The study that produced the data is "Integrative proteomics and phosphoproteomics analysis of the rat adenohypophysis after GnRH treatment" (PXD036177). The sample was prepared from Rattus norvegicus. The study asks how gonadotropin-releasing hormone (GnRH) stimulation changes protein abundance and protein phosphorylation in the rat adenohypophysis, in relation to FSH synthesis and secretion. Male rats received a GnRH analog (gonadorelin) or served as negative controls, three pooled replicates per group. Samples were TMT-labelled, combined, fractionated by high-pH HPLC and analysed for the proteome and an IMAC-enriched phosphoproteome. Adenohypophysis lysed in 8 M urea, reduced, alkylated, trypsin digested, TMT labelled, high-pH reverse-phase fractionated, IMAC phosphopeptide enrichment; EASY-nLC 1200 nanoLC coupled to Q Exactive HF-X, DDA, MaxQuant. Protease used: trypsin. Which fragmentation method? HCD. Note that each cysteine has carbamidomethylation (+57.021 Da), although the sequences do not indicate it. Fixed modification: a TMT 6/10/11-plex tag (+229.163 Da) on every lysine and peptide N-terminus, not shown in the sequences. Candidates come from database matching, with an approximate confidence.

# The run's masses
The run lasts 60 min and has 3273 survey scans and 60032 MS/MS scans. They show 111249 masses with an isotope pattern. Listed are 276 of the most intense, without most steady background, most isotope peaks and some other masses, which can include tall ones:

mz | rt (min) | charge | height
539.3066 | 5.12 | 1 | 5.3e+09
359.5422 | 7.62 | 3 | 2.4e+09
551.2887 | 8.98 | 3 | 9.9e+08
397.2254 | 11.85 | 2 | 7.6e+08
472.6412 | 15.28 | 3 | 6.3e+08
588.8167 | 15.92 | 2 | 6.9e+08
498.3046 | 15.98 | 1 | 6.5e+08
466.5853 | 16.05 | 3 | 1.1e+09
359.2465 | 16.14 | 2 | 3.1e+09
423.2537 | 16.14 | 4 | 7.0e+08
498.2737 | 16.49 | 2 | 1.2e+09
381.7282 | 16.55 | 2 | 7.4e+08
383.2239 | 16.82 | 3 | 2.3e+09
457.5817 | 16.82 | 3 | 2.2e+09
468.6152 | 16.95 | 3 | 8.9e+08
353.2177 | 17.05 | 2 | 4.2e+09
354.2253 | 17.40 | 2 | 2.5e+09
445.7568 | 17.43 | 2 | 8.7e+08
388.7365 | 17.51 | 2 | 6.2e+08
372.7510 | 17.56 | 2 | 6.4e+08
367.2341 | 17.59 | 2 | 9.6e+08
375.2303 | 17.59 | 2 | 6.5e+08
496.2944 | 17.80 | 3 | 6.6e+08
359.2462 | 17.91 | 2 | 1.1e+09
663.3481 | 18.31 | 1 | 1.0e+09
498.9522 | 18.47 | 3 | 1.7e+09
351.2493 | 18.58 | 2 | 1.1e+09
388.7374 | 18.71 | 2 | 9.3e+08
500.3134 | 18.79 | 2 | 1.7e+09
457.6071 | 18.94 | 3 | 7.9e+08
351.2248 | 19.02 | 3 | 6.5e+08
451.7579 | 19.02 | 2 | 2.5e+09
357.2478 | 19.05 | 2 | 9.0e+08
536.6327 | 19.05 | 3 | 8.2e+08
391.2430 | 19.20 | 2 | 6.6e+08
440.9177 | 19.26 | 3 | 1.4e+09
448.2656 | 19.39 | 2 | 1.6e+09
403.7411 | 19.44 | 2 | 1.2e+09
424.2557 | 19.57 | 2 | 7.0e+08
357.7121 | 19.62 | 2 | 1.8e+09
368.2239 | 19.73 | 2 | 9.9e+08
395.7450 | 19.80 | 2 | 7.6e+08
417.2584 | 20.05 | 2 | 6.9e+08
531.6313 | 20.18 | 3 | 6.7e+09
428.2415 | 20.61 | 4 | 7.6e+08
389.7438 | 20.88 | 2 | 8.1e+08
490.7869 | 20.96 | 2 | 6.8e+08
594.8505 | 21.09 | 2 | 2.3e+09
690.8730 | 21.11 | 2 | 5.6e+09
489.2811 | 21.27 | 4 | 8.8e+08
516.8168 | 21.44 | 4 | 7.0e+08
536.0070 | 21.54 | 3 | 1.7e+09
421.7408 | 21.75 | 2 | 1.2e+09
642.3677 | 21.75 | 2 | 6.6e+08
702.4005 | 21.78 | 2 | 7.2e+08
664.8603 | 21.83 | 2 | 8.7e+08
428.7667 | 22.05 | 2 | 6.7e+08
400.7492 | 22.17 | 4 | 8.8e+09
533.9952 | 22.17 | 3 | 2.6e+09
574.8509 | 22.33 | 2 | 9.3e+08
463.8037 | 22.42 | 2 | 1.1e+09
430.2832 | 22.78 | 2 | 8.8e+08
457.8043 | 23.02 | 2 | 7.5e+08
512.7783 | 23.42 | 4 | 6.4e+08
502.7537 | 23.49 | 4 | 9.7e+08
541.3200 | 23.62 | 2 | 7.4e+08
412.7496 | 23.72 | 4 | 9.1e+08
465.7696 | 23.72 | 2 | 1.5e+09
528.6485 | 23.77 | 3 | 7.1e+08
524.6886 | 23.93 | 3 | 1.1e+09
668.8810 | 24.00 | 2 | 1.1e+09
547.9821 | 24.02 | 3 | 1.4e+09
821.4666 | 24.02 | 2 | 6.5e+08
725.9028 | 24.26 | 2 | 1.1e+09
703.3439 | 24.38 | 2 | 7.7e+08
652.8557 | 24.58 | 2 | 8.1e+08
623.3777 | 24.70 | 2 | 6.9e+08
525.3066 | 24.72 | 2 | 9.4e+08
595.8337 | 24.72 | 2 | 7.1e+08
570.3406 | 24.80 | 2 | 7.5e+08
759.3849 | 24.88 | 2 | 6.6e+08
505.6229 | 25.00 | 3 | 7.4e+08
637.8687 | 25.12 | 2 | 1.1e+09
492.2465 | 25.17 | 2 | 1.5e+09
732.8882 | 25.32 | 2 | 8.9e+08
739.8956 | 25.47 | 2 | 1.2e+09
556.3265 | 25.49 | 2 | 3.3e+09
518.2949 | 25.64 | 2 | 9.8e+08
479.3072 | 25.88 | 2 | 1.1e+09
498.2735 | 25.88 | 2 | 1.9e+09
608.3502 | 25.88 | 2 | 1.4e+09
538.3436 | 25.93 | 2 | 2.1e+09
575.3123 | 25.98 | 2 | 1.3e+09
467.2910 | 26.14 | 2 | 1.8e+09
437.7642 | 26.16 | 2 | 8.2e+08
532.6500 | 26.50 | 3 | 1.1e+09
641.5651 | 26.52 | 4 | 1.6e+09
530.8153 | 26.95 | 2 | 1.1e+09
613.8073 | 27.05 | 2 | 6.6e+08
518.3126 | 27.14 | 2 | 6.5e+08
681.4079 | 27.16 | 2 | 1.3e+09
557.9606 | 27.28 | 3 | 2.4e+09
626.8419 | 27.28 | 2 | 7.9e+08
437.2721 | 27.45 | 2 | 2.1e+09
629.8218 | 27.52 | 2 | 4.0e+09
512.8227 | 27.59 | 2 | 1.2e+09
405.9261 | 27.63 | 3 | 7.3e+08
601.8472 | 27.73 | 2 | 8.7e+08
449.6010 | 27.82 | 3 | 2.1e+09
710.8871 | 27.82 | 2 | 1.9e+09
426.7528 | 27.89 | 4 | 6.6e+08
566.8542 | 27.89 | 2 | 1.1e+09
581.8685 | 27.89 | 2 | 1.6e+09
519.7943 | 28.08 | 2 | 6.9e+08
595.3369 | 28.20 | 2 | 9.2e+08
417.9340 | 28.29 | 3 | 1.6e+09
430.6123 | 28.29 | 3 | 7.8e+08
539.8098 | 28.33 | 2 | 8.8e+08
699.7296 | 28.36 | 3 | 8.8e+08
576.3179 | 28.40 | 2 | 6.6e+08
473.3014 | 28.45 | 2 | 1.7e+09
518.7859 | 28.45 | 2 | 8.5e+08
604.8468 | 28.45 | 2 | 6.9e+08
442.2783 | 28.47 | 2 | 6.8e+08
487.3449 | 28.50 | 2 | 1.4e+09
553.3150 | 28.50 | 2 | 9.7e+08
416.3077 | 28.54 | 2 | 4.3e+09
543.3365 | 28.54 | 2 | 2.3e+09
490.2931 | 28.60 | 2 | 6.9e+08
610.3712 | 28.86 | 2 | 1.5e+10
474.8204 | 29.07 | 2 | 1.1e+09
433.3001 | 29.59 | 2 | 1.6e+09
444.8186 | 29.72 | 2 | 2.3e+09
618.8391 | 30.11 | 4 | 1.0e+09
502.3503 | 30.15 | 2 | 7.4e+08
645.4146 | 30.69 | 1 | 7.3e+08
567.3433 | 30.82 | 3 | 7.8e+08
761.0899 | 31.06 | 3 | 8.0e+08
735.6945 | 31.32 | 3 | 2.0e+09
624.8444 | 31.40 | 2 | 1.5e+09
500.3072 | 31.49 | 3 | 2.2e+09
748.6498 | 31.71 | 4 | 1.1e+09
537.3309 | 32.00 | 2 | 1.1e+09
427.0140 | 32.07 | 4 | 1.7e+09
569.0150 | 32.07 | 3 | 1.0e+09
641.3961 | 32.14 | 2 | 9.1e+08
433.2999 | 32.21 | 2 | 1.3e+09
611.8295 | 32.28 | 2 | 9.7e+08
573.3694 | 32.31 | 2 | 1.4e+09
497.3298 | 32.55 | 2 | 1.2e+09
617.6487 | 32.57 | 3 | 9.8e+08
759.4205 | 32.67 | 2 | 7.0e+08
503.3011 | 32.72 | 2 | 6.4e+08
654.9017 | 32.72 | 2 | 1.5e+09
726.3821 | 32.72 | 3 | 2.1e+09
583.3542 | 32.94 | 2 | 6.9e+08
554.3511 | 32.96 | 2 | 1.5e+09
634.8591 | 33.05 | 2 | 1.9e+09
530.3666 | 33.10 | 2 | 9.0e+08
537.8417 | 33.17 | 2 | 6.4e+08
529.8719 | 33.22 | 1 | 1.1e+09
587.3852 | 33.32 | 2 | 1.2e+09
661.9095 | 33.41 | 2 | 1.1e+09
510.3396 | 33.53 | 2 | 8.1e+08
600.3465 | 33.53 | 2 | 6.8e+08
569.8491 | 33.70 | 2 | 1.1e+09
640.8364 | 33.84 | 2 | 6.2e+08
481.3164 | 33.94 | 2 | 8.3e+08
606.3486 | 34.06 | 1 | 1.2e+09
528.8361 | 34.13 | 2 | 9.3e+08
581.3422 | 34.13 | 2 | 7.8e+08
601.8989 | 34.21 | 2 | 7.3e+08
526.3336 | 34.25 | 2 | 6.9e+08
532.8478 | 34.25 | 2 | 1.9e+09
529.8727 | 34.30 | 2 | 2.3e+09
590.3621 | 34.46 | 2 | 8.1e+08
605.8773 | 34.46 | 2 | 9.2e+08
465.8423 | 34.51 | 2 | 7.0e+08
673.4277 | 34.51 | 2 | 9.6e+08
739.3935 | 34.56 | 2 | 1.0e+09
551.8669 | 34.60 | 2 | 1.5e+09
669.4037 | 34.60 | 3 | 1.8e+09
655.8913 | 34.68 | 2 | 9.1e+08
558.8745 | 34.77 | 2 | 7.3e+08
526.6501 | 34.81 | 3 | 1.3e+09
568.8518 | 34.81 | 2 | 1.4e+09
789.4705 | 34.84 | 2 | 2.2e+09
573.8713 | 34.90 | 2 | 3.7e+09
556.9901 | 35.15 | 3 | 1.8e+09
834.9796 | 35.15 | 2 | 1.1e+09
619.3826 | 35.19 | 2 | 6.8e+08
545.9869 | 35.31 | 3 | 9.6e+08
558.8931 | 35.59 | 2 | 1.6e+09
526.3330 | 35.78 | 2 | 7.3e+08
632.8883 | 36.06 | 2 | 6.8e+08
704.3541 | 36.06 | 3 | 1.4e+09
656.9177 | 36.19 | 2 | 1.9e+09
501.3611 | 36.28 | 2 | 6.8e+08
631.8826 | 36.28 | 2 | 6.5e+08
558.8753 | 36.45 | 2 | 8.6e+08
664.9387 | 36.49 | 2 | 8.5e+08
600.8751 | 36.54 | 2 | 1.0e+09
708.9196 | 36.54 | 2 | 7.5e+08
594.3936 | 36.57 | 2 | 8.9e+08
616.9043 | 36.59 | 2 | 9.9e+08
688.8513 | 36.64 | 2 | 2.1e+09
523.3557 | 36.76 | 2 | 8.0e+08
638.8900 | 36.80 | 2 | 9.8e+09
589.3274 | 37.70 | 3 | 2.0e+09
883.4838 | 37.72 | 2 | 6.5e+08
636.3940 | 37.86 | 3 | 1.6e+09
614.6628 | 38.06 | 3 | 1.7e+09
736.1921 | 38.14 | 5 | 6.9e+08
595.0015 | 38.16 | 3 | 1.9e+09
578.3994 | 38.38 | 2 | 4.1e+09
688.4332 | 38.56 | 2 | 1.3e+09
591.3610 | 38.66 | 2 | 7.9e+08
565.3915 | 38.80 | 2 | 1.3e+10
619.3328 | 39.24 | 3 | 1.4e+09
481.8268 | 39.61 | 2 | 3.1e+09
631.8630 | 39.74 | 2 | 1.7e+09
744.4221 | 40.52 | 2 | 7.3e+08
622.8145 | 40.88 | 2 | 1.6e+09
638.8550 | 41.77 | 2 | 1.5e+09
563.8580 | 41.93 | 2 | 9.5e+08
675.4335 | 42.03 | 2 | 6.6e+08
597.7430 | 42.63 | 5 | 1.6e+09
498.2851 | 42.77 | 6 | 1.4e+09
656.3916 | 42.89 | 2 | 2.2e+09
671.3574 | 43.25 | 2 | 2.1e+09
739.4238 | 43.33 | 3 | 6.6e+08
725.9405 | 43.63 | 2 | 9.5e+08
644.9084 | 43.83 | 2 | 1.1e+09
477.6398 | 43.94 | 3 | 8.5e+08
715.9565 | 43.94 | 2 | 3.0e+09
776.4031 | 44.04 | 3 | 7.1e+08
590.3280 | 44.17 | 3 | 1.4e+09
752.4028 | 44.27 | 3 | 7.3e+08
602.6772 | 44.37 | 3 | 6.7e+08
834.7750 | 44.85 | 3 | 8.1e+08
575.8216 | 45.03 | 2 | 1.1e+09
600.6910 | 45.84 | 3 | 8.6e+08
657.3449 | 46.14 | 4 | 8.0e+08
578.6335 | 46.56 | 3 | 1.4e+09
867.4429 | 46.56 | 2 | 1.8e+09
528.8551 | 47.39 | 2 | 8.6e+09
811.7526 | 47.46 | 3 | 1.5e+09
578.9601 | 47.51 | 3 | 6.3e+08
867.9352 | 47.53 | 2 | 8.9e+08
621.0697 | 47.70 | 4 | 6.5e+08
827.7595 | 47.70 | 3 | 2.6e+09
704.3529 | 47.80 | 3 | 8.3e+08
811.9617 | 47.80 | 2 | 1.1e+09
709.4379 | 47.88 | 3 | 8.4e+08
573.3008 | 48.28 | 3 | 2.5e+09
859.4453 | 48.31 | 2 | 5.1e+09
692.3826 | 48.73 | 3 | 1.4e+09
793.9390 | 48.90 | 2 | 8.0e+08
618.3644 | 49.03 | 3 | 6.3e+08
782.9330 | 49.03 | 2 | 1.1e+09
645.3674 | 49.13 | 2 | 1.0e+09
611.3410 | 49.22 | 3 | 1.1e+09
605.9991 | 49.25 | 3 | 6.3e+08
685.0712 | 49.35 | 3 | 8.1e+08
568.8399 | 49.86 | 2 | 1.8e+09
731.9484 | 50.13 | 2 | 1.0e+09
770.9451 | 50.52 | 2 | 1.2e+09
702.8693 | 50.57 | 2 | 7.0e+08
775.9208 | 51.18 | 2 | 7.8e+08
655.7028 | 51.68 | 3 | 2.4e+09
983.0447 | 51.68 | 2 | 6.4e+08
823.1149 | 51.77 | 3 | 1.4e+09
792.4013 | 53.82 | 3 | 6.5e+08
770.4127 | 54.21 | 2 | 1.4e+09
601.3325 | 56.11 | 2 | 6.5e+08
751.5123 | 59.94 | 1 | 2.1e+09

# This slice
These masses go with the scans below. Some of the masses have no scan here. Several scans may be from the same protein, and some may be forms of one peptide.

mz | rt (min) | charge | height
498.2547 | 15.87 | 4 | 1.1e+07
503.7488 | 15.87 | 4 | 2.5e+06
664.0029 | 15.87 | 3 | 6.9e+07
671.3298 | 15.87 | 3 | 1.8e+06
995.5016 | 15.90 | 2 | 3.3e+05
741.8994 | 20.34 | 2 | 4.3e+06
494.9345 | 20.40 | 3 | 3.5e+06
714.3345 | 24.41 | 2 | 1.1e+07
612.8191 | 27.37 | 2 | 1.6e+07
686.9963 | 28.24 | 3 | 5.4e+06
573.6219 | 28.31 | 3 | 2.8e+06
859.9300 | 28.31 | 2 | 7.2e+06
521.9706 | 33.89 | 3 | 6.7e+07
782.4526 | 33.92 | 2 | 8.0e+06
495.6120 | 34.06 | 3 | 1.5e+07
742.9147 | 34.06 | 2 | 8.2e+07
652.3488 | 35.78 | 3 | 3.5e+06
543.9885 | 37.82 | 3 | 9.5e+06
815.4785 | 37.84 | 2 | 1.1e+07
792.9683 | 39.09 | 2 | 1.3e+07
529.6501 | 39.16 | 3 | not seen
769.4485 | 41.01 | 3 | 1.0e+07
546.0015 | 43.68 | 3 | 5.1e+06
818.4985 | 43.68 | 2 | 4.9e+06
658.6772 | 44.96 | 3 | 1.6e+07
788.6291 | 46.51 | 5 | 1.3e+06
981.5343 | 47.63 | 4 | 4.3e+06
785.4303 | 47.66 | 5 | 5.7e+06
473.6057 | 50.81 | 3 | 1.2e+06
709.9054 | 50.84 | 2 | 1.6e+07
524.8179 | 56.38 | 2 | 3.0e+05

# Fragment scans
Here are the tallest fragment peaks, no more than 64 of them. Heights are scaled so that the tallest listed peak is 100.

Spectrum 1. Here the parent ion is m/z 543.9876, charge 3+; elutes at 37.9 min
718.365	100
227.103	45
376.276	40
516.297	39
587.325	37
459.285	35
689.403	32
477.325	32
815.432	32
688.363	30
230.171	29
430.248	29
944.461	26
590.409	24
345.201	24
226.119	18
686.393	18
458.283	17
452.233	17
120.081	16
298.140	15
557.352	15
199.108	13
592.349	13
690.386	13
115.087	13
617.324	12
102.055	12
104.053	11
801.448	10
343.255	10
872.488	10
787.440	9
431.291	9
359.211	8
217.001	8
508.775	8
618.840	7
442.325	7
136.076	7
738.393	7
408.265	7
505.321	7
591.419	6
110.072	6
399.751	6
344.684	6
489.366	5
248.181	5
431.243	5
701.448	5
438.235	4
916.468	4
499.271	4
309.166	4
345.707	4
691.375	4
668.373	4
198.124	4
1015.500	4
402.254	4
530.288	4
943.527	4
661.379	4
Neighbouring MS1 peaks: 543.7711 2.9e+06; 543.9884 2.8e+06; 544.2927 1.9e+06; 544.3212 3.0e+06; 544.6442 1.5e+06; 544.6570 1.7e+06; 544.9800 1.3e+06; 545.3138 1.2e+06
Ranked matches:
1) LVDEEPQLTK, probability 99%
From: ATP binding cassette subfamily F member 2 (Abcf2, A0A096MIV5)
Peak identities: y1+ = 376.276, y2+ = 477.325, b5+ = 815.432, tag ion = 230.171, y3+ = 590.409, b4+ = 686.393, b3+ = 557.352, immonium E = 102.055, b1+ = 343.255, a5+ = 787.440, b2+ = 442.325, y5++ = 408.265, y5-NH3++ = 399.751, y4-NH3+ = 701.448

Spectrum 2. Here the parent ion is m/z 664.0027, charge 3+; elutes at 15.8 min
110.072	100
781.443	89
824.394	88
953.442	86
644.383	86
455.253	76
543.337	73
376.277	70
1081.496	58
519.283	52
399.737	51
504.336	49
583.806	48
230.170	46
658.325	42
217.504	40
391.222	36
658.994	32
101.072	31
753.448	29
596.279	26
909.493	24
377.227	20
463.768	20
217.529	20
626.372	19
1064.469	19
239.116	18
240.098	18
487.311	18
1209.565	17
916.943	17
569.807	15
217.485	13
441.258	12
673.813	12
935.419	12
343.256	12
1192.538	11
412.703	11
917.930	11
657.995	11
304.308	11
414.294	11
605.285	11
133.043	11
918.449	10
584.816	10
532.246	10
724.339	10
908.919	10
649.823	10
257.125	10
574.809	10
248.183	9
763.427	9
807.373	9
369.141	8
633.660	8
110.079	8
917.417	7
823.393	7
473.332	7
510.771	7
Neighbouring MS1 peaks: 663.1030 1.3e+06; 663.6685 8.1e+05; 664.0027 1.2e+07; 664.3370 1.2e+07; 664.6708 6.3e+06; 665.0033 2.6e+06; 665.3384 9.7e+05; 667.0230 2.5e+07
Ranked matches:
1) LAETHQQECCQK, probability 99%
From: Sorting nexin-5 (Snx5, B1H267)
Peak identities: immonium H = 110.072, b5+ = 781.443, y4+ = 824.394, y5+ = 953.442, b4+ = 644.383, b6++ = 455.253, b3+ = 543.337, y1+ = 376.277, y6+ = 1081.496, b7++ = 519.283, y2+ = 504.336, b8++ = 583.806, tag ion = 230.170, prec-NH3+++ = 658.325, b5++ = 391.222, immonium Q = 101.072, a5+ = 753.448, y7-H2O++ = 596.279, b6+ = 909.493, b4-H2O+ = 626.372, y6-NH3+ = 1064.469, int(TH) = 239.116, y2-NH3+ = 487.311, y7+ = 1209.565, y8++ = 673.813, y5-H2O+ = 935.419, b1+ = 343.256, y7-NH3+ = 1192.538, y4++ = 412.703, prec-H2O+++ = 657.995, b2+ = 414.294, y7++ = 605.285, immonium C(cam) = 133.043, y6-H2O++ = 532.246, y9++ = 724.339, int(QQ) = 257.125, b8-H2O++ = 574.809, b5-H2O+ = 763.427, y4-NH3+ = 807.373, b7-NH3++ = 510.771

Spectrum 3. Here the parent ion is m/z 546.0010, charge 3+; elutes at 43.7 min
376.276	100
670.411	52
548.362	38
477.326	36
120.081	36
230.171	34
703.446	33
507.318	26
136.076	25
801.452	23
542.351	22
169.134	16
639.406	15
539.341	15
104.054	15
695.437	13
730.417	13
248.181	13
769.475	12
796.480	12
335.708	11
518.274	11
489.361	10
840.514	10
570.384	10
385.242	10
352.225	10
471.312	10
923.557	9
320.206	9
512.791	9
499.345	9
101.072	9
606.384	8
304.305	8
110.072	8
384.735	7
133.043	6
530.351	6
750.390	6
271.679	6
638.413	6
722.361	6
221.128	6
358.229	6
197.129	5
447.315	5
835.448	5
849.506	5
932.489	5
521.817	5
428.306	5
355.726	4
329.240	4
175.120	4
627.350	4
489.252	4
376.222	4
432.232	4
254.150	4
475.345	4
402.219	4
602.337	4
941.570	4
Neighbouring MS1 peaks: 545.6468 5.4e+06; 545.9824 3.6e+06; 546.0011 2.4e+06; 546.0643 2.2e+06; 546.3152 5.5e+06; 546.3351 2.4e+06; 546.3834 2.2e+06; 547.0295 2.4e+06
Ranked matches:
1) QLAQVATFATK, probability 99%
From: Peptidoglycan recognition protein 2 (Pglyrp2, M0R485)
Peak identities: y1+ = 376.276, b4+ = 670.411, y3+ = 548.362, y2+ = 477.326, immonium F = 120.081, tag ion = 230.171, b3+ = 542.351, y4+ = 695.437, b5+ = 769.475, y5+ = 796.480, b6+ = 840.514, b2+ = 471.312, b7-H2O+ = 923.557, immonium Q = 101.072, y3-H2O+ = 530.351, b1+ = 358.229, y6-H2O+ = 849.506, b7+ = 941.570

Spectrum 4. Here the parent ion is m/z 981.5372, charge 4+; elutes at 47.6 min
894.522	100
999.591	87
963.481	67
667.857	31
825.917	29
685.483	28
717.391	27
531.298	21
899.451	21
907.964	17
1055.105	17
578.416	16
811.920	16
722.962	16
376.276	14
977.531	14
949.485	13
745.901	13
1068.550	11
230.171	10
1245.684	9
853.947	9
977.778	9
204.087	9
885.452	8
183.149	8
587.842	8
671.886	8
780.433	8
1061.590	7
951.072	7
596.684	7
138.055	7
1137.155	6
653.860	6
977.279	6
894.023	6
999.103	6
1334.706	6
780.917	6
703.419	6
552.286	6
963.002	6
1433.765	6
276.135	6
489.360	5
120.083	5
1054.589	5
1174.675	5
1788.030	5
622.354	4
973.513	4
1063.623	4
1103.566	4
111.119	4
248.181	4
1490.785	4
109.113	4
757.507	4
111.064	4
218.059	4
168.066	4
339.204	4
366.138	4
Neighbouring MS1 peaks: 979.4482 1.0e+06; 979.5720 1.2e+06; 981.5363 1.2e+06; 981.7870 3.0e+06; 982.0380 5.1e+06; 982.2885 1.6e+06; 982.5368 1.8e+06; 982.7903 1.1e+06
Ranked matches:
1) KTEEDLCVGCFQPIPMDSSDLKPVLK, probability 99%
From: T-kininogen 1 (Map1, P01048) (or a close relative)
Peak identities: y12++ = 894.522, y14++ = 999.591, b12++ = 963.481, b7++ = 667.857, b10++ = 825.917, y4+ = 685.483, b8++ = 717.391, b5++ = 531.298, b11++ = 899.451, y15-NH3++ = 1055.105, y6++ = 578.416, y9++ = 722.962, y1+ = 376.276, prec-NH3++++ M+1 = 977.531, b9++ = 745.901, b14++ = 1068.550, tag ion = 230.171, y18++ = 1245.684, prec-NH3++++ M+2 = 977.778, b6++ = 587.842, b5+ = 1061.590, y13++ = 951.072, y12+++ = 596.684, y16++ = 1137.155, prec-NH3++++ = 977.279, b7+ = 1334.706, b8+ = 1433.765, int(FQ) = 276.135, y2+ = 489.360, immonium F = 120.083, b6+ = 1174.675, y12+ = 1788.030, y15++ = 1063.623, b9+ = 1490.785, int(GC) = 218.059, int(QPI) = 339.204

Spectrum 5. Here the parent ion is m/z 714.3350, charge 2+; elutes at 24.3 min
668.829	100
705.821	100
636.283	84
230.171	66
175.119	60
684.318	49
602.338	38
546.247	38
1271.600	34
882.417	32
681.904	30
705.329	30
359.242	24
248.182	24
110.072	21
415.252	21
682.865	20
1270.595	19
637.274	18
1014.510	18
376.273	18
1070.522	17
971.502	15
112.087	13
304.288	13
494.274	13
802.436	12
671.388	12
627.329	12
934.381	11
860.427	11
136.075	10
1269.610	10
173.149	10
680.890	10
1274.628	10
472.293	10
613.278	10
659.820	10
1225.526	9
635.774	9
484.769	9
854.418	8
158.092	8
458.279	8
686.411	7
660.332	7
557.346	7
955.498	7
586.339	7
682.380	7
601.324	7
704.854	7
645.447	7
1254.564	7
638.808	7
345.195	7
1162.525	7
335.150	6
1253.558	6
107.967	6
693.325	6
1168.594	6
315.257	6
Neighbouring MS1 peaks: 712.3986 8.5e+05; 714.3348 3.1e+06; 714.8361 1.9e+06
Ranked matches:
1) LECVEPNCR plus a sodium ion in place of a proton (+21.982 Da), site not determined, probability 90%
From: Large ribosomal subunit protein eL42 (Rpl36a, P83883)
Peak identities: prec-NH3++ = 705.821, tag ion = 230.171, y1+ = 175.119, y4+ = 546.247, b5+ = 882.417, prec-H2O++ = 705.329, immonium R-NH3 = 112.087, b2+ = 494.274, y7+ = 934.381, y1-NH3+ = 158.092, b8+ M+1 = 1254.564, y2+ = 335.150, b8+ = 1253.558, a1+ = 315.257

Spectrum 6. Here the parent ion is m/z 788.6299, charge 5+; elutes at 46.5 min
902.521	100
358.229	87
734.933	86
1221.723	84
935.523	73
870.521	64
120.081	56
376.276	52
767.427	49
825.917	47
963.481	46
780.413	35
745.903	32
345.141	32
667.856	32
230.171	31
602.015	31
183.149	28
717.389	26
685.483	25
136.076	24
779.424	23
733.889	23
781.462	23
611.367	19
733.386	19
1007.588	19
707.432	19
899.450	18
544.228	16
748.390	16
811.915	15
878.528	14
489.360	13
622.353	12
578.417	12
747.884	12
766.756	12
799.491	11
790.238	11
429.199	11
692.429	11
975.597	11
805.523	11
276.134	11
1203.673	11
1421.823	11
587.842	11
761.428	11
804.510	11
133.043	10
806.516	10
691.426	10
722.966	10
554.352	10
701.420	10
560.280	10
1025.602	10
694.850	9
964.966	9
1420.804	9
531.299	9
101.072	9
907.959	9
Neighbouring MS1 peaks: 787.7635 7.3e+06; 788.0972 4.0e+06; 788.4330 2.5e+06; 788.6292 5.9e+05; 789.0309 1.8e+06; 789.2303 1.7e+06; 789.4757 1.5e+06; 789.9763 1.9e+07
Compared with scan 4, the neutral mass is about 15.99 Da heavier. Recurring here: that scan's b10++, b11++, b12++, y1+, y2+, y4+, y6++ and y9++. Moved by the same mass, divided by the ion's charge: that scan's y12++ to 902.521, y12+++ to 602.015, y14++ to 1007.588.
Ranked matches:
1) KTEEDLCVGCFQPIPM[Oxidation]DSSDLKPVLK, probability 99%
From: T-kininogen 1 (Map1, P01048) (or a close relative)
Peak identities: y12++ = 902.521, y12-CH4SO++ = 870.521, immonium F = 120.081, y1+ = 376.276, b10++ = 825.917, b12++ = 963.481, b9++ = 745.903, b7++ = 667.856, tag ion = 230.171, y12+++ = 602.015, b8++ = 717.389, y4+ = 685.483, y14++ = 1007.588, b11++ = 899.450, y2+ = 489.360, y6++ = 578.417, b6++ = 587.842, immonium C(cam) = 133.043, y9++ = 722.966, b5++ = 531.299, immonium Q = 101.072

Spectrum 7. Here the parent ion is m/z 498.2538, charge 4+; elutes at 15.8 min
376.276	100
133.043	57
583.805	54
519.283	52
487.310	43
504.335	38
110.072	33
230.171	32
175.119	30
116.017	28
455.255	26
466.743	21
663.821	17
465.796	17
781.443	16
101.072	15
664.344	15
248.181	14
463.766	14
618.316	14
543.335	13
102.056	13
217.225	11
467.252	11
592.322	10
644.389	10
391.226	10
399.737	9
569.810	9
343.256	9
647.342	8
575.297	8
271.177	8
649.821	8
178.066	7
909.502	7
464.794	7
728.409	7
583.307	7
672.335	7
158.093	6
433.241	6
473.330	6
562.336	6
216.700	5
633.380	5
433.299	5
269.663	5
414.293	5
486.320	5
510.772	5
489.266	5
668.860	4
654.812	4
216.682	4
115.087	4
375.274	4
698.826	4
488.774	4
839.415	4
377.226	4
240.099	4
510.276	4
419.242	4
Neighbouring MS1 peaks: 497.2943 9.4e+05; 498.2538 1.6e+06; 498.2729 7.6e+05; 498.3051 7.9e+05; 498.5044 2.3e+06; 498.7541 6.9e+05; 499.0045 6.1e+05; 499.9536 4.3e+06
The same neutral mass as scan 2, in a different charge state and at about the same time. Shared peaks include scan 2's b5+, b5++, b6+, b6++, b7++, b8++, y1+ and y2+.
Ranked matches:
1) LAETHQQECCQK, probability 99%
From: Sorting nexin-5 (Snx5, B1H267)
Peak identities: y1+ = 376.276, immonium C(cam) = 133.043, b8++ = 583.805, b7++ = 519.283, y2-NH3+ = 487.310, y2+ = 504.335, immonium H = 110.072, tag ion = 230.171, b6++ = 455.255, b9++ = 663.821, b5+ = 781.443, immonium Q = 101.072, b3+ = 543.335, immonium E = 102.056, b4+ = 644.389, b5++ = 391.226, b1+ = 343.256, y3-NH3+ = 647.342, b8-NH3++ = 575.297, b6+ = 909.502, b2+ = 414.293, b7-NH3++ = 510.772, b9-H2O++ = 654.812, b7-H2O++ = 510.276

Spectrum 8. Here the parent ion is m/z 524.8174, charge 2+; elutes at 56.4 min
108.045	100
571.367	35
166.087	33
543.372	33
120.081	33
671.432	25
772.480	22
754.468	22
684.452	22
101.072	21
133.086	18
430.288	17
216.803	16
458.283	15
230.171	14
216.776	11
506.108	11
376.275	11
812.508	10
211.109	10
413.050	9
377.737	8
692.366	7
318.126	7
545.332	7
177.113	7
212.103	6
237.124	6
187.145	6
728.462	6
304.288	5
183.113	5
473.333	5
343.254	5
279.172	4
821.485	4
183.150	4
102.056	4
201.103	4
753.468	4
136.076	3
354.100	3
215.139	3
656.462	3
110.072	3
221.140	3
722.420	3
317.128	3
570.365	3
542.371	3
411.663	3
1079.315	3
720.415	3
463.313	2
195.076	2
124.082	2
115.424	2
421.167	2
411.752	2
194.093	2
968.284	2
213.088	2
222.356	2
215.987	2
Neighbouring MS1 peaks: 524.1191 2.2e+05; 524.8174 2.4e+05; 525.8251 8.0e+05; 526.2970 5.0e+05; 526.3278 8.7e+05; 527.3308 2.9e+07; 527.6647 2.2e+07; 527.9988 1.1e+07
Ranked matches:
1) IDLLQAF, probability 98%
From: Integrator complex subunit 7 (Ints7, A0ABK0LTG8)
Peak identities: b3+ = 571.367, y1+ = 166.087, a3+ = 543.372, immonium F = 120.081, b4+ = 684.452, immonium Q = 101.072, a2+ = 430.288, b2+ = 458.283, tag ion = 230.171, b5+ = 812.508, y2+ = 237.124, b1+ = 343.254

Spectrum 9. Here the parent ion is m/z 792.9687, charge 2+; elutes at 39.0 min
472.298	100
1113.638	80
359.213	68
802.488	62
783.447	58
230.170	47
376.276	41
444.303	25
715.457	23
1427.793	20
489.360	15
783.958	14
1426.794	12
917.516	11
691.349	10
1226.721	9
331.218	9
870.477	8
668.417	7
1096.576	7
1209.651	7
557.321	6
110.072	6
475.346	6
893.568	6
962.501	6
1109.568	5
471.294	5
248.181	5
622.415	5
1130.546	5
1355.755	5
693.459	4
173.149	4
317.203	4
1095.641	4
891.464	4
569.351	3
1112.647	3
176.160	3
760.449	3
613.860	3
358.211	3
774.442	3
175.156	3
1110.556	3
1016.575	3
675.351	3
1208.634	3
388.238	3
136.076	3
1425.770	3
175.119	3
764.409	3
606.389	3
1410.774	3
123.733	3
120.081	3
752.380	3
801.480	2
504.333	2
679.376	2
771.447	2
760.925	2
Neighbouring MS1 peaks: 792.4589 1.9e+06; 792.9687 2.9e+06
Ranked matches:
1) EIPVDSPELK, probability 99%
From: T-kininogen 1 (Map1, P01048)
Peak identities: b2+ = 472.298, y8+ = 1113.638, b1+ = 359.213, y5+ = 802.488, b5+ = 783.447, tag ion = 230.170, y1+ = 376.276, a2+ = 444.303, y4+ = 715.457, y2+ = 489.360, prec-H2O++ = 783.958, y6+ = 917.516, y9+ = 1226.721, a1+ = 331.218, b6+ = 870.477, b4+ = 668.417, b8+ = 1096.576, b9+ = 1209.651, y8++ = 557.321, b3+ = 569.351, y9++ = 613.860, y7+ = 1016.575

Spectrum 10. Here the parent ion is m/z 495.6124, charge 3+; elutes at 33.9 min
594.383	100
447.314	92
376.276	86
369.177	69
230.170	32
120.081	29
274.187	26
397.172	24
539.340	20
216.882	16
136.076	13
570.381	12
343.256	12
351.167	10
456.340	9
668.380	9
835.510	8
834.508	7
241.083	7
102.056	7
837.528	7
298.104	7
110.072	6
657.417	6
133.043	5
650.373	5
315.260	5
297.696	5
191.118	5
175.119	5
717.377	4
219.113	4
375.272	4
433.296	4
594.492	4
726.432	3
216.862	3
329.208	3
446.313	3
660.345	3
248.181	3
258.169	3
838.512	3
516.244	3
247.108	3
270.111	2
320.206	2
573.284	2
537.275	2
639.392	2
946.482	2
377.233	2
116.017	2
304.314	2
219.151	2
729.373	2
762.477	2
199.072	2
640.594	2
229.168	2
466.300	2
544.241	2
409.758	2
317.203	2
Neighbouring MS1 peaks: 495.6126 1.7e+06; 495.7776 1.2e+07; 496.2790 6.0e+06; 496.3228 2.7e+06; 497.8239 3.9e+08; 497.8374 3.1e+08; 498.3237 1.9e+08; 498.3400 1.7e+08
Ranked matches:
1) LLNSCEYK, probability 99%
From: T-kininogen 1 (Map1, P01048) (or a close relative)
Peak identities: y1+ = 376.276, tag ion = 230.170, y2+ = 539.340, immonium Y = 136.076, b3+ = 570.381, b1+ = 343.256, b2+ = 456.340, y3+ = 668.380, immonium E = 102.056, b4+ = 657.417, immonium C(cam) = 133.043, y3-H2O+ = 650.373, a1+ = 315.260, b4-H2O+ = 639.392, b6+ = 946.482

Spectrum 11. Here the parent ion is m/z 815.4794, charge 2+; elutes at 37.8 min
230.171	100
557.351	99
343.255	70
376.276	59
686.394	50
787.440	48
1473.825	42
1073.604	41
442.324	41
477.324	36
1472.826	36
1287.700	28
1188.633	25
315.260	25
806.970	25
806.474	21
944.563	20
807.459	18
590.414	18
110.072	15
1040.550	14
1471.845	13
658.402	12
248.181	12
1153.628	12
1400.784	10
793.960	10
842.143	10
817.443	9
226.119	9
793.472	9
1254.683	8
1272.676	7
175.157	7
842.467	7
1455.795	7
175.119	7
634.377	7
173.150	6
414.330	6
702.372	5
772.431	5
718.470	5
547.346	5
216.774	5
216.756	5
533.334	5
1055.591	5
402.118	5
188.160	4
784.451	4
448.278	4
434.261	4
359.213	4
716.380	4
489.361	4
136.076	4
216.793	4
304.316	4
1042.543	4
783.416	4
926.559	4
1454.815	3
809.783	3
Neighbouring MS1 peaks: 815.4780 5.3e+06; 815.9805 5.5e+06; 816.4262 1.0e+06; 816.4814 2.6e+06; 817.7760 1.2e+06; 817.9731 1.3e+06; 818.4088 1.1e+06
Same neutral mass as scan 1, in a different charge state and at about the same time. Recurring here: scan 1's b1+, b2+, b3+, b4+, y1+, y2+ and y3+.
Ranked matches:
1) LVDEEPQLTK, probability 99%
From: ATP binding cassette subfamily F member 2 (Abcf2, A0A096MIV5)
Peak identities: tag ion = 230.171, b3+ = 557.351, b1+ = 343.255, y1+ = 376.276, b4+ = 686.394, y7+ = 1073.604, b2+ = 442.324, y2+ = 477.324, y9+ = 1287.700, y8+ = 1188.633, a1+ = 315.260, prec-NH3++ = 806.970, prec-H2O++ = 806.474, y6+ = 944.563, y3+ = 590.414, b7+ = 1040.550, a4+ = 658.402, b8+ = 1153.628, int(PQ) = 226.119, b9+ = 1254.683, a2+ = 414.330, y4+ = 718.470, y7-H2O+ = 1055.591, y6-H2O+ = 926.559

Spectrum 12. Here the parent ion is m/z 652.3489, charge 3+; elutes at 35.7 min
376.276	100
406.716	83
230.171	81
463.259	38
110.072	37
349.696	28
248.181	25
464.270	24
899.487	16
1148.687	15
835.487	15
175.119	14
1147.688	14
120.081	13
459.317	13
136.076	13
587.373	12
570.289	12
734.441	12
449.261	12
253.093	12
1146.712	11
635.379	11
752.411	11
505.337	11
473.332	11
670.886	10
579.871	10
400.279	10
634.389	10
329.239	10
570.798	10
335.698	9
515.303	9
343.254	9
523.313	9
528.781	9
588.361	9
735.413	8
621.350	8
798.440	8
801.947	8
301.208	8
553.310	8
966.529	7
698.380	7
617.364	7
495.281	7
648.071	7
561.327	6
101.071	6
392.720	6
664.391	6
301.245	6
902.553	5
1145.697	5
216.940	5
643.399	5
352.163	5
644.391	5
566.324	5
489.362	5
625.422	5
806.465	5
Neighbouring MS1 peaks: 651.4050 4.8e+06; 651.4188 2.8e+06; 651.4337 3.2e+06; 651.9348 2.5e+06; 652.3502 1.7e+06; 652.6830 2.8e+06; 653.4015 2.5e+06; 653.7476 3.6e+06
Ranked matches:
1) AYPHNLMTFQM[Oxidation]K, probability 99%
From: Translocating chain-associated membrane protein 1 (Tram1, Q5XI41)
Peak identities: y1+ = 376.276, b5++ = 406.716, tag ion = 230.171, b6++ = 463.259, immonium H = 110.072, b4++ = 349.696, b2+ = 464.270, y5+ = 899.487, y5-CH4SO+ = 835.487, immonium F = 120.081, immonium Y = 136.076, y3-CH4SO+ = 587.373, y4-CH4SO+ = 734.441, y2+ = 523.313, b7++ = 528.781, y4+ = 798.440, b1+ = 301.208, y6-CH4SO+ = 966.529, b4+ = 698.380, b3+ = 561.327, immonium Q = 101.071

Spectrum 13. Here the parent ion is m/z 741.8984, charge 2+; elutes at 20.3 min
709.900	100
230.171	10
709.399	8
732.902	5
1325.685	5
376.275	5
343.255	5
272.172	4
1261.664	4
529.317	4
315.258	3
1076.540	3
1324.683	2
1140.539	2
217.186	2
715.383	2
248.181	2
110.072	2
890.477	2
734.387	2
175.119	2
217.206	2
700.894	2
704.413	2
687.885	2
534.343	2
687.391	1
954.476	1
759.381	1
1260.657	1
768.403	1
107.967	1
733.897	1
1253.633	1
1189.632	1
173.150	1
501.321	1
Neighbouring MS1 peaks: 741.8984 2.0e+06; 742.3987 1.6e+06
Ranked matches:
1) LGEGEGSM[Oxidation]TK, probability 90%
From: Sorting nexin-5 (Snx5, B1H267)
Peak identities: prec-CH4SO++ = 709.900, tag ion = 230.171, y1+ = 376.275, b1+ = 343.255, b3+ = 529.317, a1+ = 315.258, y9-CH4SO+ = 1076.540, y9+ = 1140.539, b5+ = 715.383, y7-CH4SO+ = 890.477, y5-CH4SO+ = 704.413, a5+ = 687.391, y7+ = 954.476, a3+ = 501.321

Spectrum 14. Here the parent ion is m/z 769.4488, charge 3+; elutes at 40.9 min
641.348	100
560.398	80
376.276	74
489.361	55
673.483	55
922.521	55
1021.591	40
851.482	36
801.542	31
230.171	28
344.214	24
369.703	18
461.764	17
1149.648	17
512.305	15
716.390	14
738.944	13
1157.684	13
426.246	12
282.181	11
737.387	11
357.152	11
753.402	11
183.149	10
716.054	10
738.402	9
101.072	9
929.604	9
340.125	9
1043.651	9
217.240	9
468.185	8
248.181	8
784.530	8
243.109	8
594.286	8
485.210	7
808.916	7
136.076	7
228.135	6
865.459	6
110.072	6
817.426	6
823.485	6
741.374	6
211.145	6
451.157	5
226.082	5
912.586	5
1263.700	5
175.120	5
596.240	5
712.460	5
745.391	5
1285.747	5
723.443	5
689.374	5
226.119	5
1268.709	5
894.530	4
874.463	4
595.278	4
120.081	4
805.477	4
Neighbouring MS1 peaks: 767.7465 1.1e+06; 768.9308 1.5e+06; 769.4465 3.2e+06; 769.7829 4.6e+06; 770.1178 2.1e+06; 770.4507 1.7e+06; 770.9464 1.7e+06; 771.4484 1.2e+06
Ranked matches:
1) NPAEPIAVQNNQQLALK, probability 99%
From: Integrator complex subunit 7 (Ints7, A0ABK0LTG8)
Peak identities: b4+ = 641.348, y3+ = 560.398, y1+ = 376.276, y2+ = 489.361, y4+ = 673.483, b7+ = 922.521, b8+ = 1021.591, b6+ = 851.482, y5+ = 801.542, tag ion = 230.171, b1+ = 344.214, b9+ = 1149.648, b3+ = 512.305, y8+ = 1157.684, int(PIA) = 282.181, int(QNN) = 357.152, int(PI-CO) = 183.149, b5+ = 738.402, immonium Q = 101.072, y6+ = 929.604, y7+ = 1043.651, int(QN) = 243.109, int(QNNQ) = 485.210, int(VQ) = 228.135, a6+ = 823.485, int(PI) = 211.145, b10+ = 1263.700, y9+ = 1285.747, y9-NH3+ = 1268.709, a7+ = 894.530

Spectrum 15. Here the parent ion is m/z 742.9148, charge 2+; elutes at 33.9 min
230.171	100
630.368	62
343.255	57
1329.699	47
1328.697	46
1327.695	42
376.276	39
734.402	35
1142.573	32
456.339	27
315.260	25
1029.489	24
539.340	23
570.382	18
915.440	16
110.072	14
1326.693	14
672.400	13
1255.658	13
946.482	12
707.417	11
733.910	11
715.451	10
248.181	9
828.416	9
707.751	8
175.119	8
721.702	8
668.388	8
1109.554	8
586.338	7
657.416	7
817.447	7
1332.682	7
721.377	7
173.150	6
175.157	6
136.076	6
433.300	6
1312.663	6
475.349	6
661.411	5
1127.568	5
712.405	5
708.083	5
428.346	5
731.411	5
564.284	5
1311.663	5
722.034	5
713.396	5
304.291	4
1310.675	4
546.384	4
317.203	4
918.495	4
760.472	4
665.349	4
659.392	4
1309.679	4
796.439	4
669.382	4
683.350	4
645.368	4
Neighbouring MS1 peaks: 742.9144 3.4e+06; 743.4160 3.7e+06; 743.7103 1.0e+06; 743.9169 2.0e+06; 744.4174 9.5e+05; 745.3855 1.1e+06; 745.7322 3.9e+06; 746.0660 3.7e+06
Same neutral mass as scan 10, in a different charge state and at about the same time. The peaks in common include that scan's b1+, b2+, b3+, b4+, b6+, y1+, y2+ and y3+.
Ranked matches:
1) LLNSCEYK, probability 99%
From: T-kininogen 1 (Map1, P01048) (or a close relative)
Peak identities: tag ion = 230.171, b1+ = 343.255, y1+ = 376.276, prec-NH3++ = 734.402, y7+ = 1142.573, b2+ = 456.339, a1+ = 315.260, y6+ = 1029.489, y2+ = 539.340, b3+ = 570.382, y5+ = 915.440, b6+ = 946.482, prec-H2O++ = 733.910, y4+ = 828.416, y3+ = 668.388, b7+ = 1109.554, b4+ = 657.416, b5+ = 817.447, immonium Y = 136.076, a2+ = 428.346, a6+ = 918.495

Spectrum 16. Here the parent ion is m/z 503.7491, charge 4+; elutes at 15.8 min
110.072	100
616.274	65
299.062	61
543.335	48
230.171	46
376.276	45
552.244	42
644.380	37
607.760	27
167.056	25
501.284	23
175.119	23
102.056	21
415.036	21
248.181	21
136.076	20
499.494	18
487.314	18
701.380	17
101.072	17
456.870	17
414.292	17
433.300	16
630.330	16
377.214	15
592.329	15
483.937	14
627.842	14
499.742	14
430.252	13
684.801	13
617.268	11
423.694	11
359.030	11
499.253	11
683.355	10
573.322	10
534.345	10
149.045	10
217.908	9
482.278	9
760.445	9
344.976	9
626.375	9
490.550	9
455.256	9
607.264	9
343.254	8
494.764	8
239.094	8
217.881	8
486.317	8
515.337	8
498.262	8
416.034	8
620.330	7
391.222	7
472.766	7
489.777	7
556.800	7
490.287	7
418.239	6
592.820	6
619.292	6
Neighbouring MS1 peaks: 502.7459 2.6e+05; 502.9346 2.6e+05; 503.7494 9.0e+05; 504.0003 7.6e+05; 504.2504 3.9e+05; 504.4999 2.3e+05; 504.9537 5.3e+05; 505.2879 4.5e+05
Relative to scan 2, this peptide measures about 21.98 Da heavier. Recurring here: that scan's b1+, b2+, b3+, b4+, b5++, b6++ and y1+. Moved by the same mass, divided by the ion's charge: that scan's y7++ to 616.274, y8++ to 684.801.
Ranked matches:
1) LAETHQQECCQK and a sodium ion in place of a proton (+21.982 Da), position not fixed by the fragments, probability 90%
From: Sorting nexin-5 (Snx5, B1H267)
Peak identities: immonium H = 110.072, y7++ = 616.274, b3+ = 543.335, tag ion = 230.171, y1+ = 376.276, y6++ = 552.244, b4+ = 644.380, y7-NH3++ = 607.760, immonium E = 102.056, prec-NH3++++ = 499.494, immonium Q = 101.072, y8+++ = 456.870, b2+ = 414.292, prec-NH3++++ M+1 = 499.742, y8++ = 684.801, b4-H2O+ = 626.375, y9+++ = 490.550, b6++ = 455.256, y7-H2O++ = 607.264, b1+ = 343.254, a3+ = 515.337, b5++ = 391.222

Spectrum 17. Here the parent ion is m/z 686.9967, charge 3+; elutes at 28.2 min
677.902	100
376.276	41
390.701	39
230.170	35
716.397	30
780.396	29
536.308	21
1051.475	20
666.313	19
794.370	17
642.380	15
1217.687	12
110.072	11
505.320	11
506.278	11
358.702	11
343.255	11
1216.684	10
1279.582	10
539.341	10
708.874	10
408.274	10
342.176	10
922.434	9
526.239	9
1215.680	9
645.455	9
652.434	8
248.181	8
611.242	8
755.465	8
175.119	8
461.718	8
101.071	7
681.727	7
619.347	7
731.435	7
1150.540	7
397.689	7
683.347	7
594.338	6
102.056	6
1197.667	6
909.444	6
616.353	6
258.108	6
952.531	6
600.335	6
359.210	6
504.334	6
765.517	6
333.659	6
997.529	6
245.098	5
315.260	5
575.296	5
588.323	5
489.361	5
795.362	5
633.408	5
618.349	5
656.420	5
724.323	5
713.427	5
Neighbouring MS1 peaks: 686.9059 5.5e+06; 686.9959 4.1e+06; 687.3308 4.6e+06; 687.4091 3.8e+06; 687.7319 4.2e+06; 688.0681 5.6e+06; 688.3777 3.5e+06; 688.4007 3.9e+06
Ranked matches:
1) EFCQQEVEPM[Oxidation]CK, probability 99%
From: Ubiquitin thioesterase OTUB1 (Otub1, B2RYG6)
Peak identities: y1+ = 376.276, y4++ = 390.701, tag ion = 230.170, y4-CH4SO+ = 716.397, y4+ = 780.396, y2+ = 536.308, b6+ = 1051.475, b3+ = 666.313, b4+ = 794.370, b2+ = 506.278, y4-CH4SO++ = 358.702, b8+ = 1279.582, y3++ = 342.176, b5+ = 922.434, immonium Q = 101.071, y3-CH4SO+ = 619.347, b7+ = 1150.540, y3+ = 683.347, immonium E = 102.056, y5+ = 909.444, b1+ = 359.210, y3-NH3++ = 333.659

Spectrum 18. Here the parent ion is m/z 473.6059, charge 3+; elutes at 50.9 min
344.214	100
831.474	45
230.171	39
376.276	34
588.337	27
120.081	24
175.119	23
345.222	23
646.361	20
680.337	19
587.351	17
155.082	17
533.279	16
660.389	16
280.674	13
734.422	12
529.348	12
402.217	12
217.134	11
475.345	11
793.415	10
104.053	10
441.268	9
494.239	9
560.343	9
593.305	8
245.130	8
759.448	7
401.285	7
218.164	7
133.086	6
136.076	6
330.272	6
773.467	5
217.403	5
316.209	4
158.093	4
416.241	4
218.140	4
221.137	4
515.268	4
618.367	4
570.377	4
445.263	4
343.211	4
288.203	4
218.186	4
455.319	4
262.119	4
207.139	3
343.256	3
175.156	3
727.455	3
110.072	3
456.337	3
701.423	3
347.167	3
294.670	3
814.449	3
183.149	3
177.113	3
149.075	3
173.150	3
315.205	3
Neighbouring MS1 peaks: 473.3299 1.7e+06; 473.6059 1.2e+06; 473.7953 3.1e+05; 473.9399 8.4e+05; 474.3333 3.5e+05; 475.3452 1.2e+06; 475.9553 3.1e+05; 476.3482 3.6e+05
Ranked matches:
1) NPFPFLEGLR, probability 99%
From: SP100 nuclear antigen (Sp100, A0A8I6GKN6)
Peak identities: b1+ = 344.214, y7+ = 831.474, tag ion = 230.171, b3+ = 588.337, immonium F = 120.081, y1+ = 175.119, y3+ = 345.222, y5+ = 587.351, y6+ = 734.422, int(PF-CO) = 217.134, b2+ = 441.268, a3+ = 560.343, int(PF) = 245.130, y1-NH3+ = 158.093, y7++ = 416.241, y2+ = 288.203, b5-H2O+ = 814.449

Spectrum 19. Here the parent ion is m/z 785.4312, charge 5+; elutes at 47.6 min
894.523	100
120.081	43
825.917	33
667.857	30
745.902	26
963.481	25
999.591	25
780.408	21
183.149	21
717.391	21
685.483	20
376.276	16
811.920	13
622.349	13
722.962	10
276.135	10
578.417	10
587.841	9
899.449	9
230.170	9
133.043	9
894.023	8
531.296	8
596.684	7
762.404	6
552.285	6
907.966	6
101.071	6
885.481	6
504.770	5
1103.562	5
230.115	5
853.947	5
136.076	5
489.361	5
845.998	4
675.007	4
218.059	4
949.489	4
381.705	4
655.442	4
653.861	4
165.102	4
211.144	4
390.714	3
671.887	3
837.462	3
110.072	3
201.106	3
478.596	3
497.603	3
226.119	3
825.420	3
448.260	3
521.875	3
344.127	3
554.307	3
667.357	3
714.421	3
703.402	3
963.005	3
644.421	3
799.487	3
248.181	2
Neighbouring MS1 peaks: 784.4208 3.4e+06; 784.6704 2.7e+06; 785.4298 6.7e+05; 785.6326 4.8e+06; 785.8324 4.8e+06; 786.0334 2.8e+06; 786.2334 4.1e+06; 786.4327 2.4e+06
The same neutral mass as scan 4, in a different charge state and at about the same time. Shared peaks include scan 4's y1+, y2+, y4+, y6++, y9++, y12++, y12+++ and y14++.
Ranked matches:
1) KTEEDLCVGCFQPIPMDSSDLKPVLK, probability 99%
From: T-kininogen 1 (Map1, P01048) (or a close relative)
Peak identities: y12++ = 894.523, immonium F = 120.081, b10++ = 825.917, b7++ = 667.857, b9++ = 745.902, b12++ = 963.481, y14++ = 999.591, int(PI-CO) = 183.149, b8++ = 717.391, y4+ = 685.483, y1+ = 376.276, y9++ = 722.962, int(FQ) = 276.135, y6++ = 578.417, b6++ = 587.841, b11++ = 899.449, tag ion = 230.170, immonium C(cam) = 133.043, b5++ = 531.296, y12+++ = 596.684, immonium Q = 101.071, y2+ = 489.361, y11++ = 845.998, int(GC) = 218.059, int(PI) = 211.144, int(QP) = 226.119, y5++ = 521.875, int(PMD) = 344.127

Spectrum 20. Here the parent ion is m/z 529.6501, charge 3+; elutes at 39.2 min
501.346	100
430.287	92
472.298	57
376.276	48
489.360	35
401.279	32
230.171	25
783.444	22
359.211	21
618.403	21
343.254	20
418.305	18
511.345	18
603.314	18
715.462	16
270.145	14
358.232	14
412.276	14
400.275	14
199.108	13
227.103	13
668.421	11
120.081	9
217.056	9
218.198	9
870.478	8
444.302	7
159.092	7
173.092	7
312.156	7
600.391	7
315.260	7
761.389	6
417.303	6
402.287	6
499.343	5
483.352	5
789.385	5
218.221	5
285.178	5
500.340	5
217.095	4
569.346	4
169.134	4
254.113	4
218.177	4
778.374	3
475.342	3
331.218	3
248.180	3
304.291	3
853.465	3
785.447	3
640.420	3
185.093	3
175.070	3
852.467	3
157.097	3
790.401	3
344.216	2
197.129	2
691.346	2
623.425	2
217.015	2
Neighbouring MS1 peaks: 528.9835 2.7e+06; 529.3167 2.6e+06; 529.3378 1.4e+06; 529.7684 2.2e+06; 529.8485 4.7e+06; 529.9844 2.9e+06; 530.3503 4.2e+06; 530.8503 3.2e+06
Ranked matches:
1) EIPVDSPELK via the M+2 peak, probability 99%
From: T-kininogen 1 (Map1, P01048)
Peak identities: b2+ = 472.298, y1+ = 376.276, y2+ = 489.360, tag ion = 230.171, b5+ = 783.444, b1+ = 359.211, y3+ = 618.403, y4+ = 715.462, y4++ = 358.232, b4+ = 668.421, b6+ = 870.478, a2+ = 444.302, int(PVD) = 312.156, y3-H2O+ = 600.391, b3+ = 569.346, a1+ = 331.218, b6-H2O+ M+1 = 853.465, a4+ = 640.420, b6-H2O+ = 852.467

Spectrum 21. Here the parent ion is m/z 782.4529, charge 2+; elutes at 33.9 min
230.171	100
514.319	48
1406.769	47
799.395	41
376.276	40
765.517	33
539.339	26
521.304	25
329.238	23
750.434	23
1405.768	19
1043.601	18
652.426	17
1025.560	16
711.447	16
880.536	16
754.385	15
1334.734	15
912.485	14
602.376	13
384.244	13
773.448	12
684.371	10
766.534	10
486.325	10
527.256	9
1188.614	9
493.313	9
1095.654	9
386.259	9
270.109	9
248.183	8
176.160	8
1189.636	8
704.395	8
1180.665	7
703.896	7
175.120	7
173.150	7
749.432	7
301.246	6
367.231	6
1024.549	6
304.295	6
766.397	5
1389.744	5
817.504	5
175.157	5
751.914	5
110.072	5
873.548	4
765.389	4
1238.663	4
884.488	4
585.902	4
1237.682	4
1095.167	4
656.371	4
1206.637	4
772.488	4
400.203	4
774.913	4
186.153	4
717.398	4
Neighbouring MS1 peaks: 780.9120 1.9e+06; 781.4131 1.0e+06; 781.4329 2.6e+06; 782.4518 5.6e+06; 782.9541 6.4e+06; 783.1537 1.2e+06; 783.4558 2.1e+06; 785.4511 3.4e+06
Ranked matches:
1) PGHYDILYK, probability 99%
From: Ubiquitin thioesterase OTUB1 (Otub1, B2RYG6)
Peak identities: tag ion = 230.171, b5+ = 799.395, y1+ = 376.276, y4+ = 765.517, y2+ = 539.339, b3+ = 521.304, y6+ = 1043.601, y3+ = 652.426, b7+ = 1025.560, y5+ = 880.536, b6+ = 912.485, b2+ = 384.244, prec-H2O++ = 773.448, b4+ = 684.371, b8+ = 1188.614, a3+ = 493.313, y7+ = 1180.665, immonium H = 110.072, a6+ = 884.488, y8+ = 1237.682, a4+ = 656.371, b5++ = 400.203

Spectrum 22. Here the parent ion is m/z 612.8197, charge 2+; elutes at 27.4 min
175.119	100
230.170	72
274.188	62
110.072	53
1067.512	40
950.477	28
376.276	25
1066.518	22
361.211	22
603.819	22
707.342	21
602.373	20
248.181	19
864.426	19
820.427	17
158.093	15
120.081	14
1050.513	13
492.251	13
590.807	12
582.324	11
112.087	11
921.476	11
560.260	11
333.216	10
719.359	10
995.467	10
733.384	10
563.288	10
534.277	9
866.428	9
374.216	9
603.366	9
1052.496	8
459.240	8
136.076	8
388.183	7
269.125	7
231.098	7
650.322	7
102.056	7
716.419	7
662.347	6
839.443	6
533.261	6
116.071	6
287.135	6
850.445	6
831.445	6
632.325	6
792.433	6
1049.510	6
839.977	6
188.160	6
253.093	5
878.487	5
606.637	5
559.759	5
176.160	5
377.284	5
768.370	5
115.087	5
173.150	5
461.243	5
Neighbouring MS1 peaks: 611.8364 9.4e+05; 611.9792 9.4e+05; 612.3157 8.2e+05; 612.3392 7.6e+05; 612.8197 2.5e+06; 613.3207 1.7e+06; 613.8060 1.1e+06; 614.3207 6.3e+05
Ranked matches:
1) MMASGLTER, probability 99%
From: ATP binding cassette subfamily F member 2 (Abcf2, A0A096MIV5)
Peak identities: y1+ = 175.119, tag ion = 230.170, b1+ = 361.211, prec-H2O++ = 603.819, b5+ = 707.342, y8+ = 864.426, b6+ = 820.427, y1-NH3+ = 158.093, b8+ = 1050.513, b2+ = 492.251, immonium R-NH3 = 112.087, b7+ = 921.476, a1+ = 333.216, y7+ = 733.384, b3+ = 563.288, y3-NH3+ = 388.183, b4+ = 650.322, immonium E = 102.056, y6+ = 662.347, y2-NH3+ = 287.135, a6+ = 792.433

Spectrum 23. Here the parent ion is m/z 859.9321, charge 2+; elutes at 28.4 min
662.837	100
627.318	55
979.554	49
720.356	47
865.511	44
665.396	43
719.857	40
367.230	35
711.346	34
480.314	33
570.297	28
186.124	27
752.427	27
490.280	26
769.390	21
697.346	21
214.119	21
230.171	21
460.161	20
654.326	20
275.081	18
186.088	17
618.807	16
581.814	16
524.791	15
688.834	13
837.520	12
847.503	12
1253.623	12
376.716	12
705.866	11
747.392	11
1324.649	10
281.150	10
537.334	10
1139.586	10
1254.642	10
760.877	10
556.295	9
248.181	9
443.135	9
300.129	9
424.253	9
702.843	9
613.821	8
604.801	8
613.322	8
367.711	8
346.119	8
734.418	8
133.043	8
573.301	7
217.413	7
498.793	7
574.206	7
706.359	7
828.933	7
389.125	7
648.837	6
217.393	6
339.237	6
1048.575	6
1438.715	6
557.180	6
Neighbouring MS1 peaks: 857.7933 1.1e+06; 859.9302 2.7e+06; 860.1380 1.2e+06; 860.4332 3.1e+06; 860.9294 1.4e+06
Ranked matches:
1) HLGQSLNCNANVY, probability 99%
From: T-kininogen 1 (Map1, P01048) (or a close relative)
Peak identities: b10++ = 662.837, b9++ = 627.318, b7+ = 979.554, b11++ M+1 = 720.356, b6+ = 865.511, b4+ = 665.396, b11++ = 719.857, b1+ = 367.230, b11-NH3++ = 711.346, b2+ = 480.314, b8++ = 570.297, int(NV-CO) = 186.124, b5+ = 752.427, b7++ = 490.280, b12++ = 769.390, int(NV) = 214.119, tag ion = 230.171, int(NCNA) = 460.161, b10-NH3++ = 654.326, int(NC) = 275.081, int(GQ) = 186.088, b9-NH3++ = 618.807, a6+ = 837.520, b6-H2O+ = 847.503, b9+ = 1253.623, y2+ = 281.150, b3+ = 537.334, b8+ = 1139.586, b12-NH3++ = 760.877, int(NAN) = 300.129, b6-H2O++ = 424.253, int(CNA) = 346.119, b5-H2O+ = 734.418, immonium C(cam) = 133.043, int(NCN) = 389.125, a1+ = 339.237, b11+ = 1438.715

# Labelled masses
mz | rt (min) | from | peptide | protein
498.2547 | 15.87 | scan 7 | LAETHQQECCQK | Snx5
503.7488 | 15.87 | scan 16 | LAETHQQECCQK and a sodium ion in place of a proton (+21.982 Da), position not fixed by the fragments | Snx5
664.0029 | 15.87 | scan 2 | LAETHQQECCQK | Snx5
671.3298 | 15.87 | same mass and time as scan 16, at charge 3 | LAETHQQECCQK with a sodium ion in place of a proton (+21.982 Da); the site is not settled | Snx5
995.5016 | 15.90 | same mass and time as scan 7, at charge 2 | LAETHQQECCQK | Snx5
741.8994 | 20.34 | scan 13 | LGEGEGSM[Oxidation]TK | Snx5
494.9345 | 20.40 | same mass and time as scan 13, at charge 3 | LGEGEGSM[Oxidation]TK | Snx5
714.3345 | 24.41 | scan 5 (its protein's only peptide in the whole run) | LECVEPNCR and a sodium ion in place of a proton (+21.982 Da), position not fixed by the fragments | Rpl36a (rests on one peptide)
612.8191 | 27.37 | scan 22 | MMASGLTER | Abcf2
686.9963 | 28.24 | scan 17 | EFCQQEVEPM[Oxidation]CK | Otub1
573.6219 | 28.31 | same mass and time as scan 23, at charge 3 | HLGQSLNCNANVY | Map1 (or a close relative)
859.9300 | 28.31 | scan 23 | HLGQSLNCNANVY | Map1 (or a close relative)
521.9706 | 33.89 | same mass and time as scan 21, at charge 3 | PGHYDILYK | Otub1
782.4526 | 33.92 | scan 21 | PGHYDILYK | Otub1
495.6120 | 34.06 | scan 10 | LLNSCEYK | Map1 (or a close relative)
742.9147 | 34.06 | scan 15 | LLNSCEYK | Map1 (or a close relative)
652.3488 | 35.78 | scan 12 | AYPHNLMTFQM[Oxidation]K | Tram1
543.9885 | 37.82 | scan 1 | LVDEEPQLTK | Abcf2
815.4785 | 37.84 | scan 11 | LVDEEPQLTK | Abcf2
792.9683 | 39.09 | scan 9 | EIPVDSPELK | Map1
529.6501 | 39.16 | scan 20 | EIPVDSPELK via the M+2 peak | Map1
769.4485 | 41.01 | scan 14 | NPAEPIAVQNNQQLALK | Ints7
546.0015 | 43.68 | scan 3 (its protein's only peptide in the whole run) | QLAQVATFATK | Pglyrp2 (rests on one peptide)
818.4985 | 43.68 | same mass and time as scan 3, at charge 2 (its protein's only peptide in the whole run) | QLAQVATFATK | Pglyrp2 (rests on one peptide)
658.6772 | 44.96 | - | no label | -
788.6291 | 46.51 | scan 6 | KTEEDLCVGCFQPIPM[Oxidation]DSSDLKPVLK | Map1 (or a close relative)
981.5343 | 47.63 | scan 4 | KTEEDLCVGCFQPIPMDSSDLKPVLK | Map1 (or a close relative)
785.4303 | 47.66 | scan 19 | KTEEDLCVGCFQPIPMDSSDLKPVLK | Map1 (or a close relative)
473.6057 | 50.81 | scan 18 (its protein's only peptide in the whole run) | NPFPFLEGLR | Sp100 (rests on one peptide)
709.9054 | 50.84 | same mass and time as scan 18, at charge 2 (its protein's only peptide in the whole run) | NPFPFLEGLR | Sp100 (rests on one peptide)
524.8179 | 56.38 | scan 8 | IDLLQAF | Ints7

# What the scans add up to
- Scans 1, 11 and 22: 2 peptides of ATP binding cassette subfamily F member 2 (Abcf2, A0A096MIV5). These scans cover residues 370-378 and 613-622 of its 627 residues.
- Scans 2, 7, 13 and 16: 2 peptides of Sorting nexin-5 (Snx5, B1H267). These scans cover residues 109-118 and 338-349 of its 404 residues.
- Scans 4, 6, 9, 10, 15, 19, 20 and 23: 4 peptides of T-kininogen 1 (Map1, P01048). These scans cover residues 135-160, 269-278, 343-355 and 400-407 of its 430 residues. 3 of the peptides could also come from a close relative.
- Scans 8 and 14: 2 peptides of Integrator complex subunit 7 (Ints7, A0ABK0LTG8). These scans cover residues 633-639 and 822-838 of its 975 residues.
- Scans 17 and 21: 2 peptides of Ubiquitin thioesterase OTUB1 (Otub1, B2RYG6). These scans cover residues 202-213 and 263-271 of its 271 residues.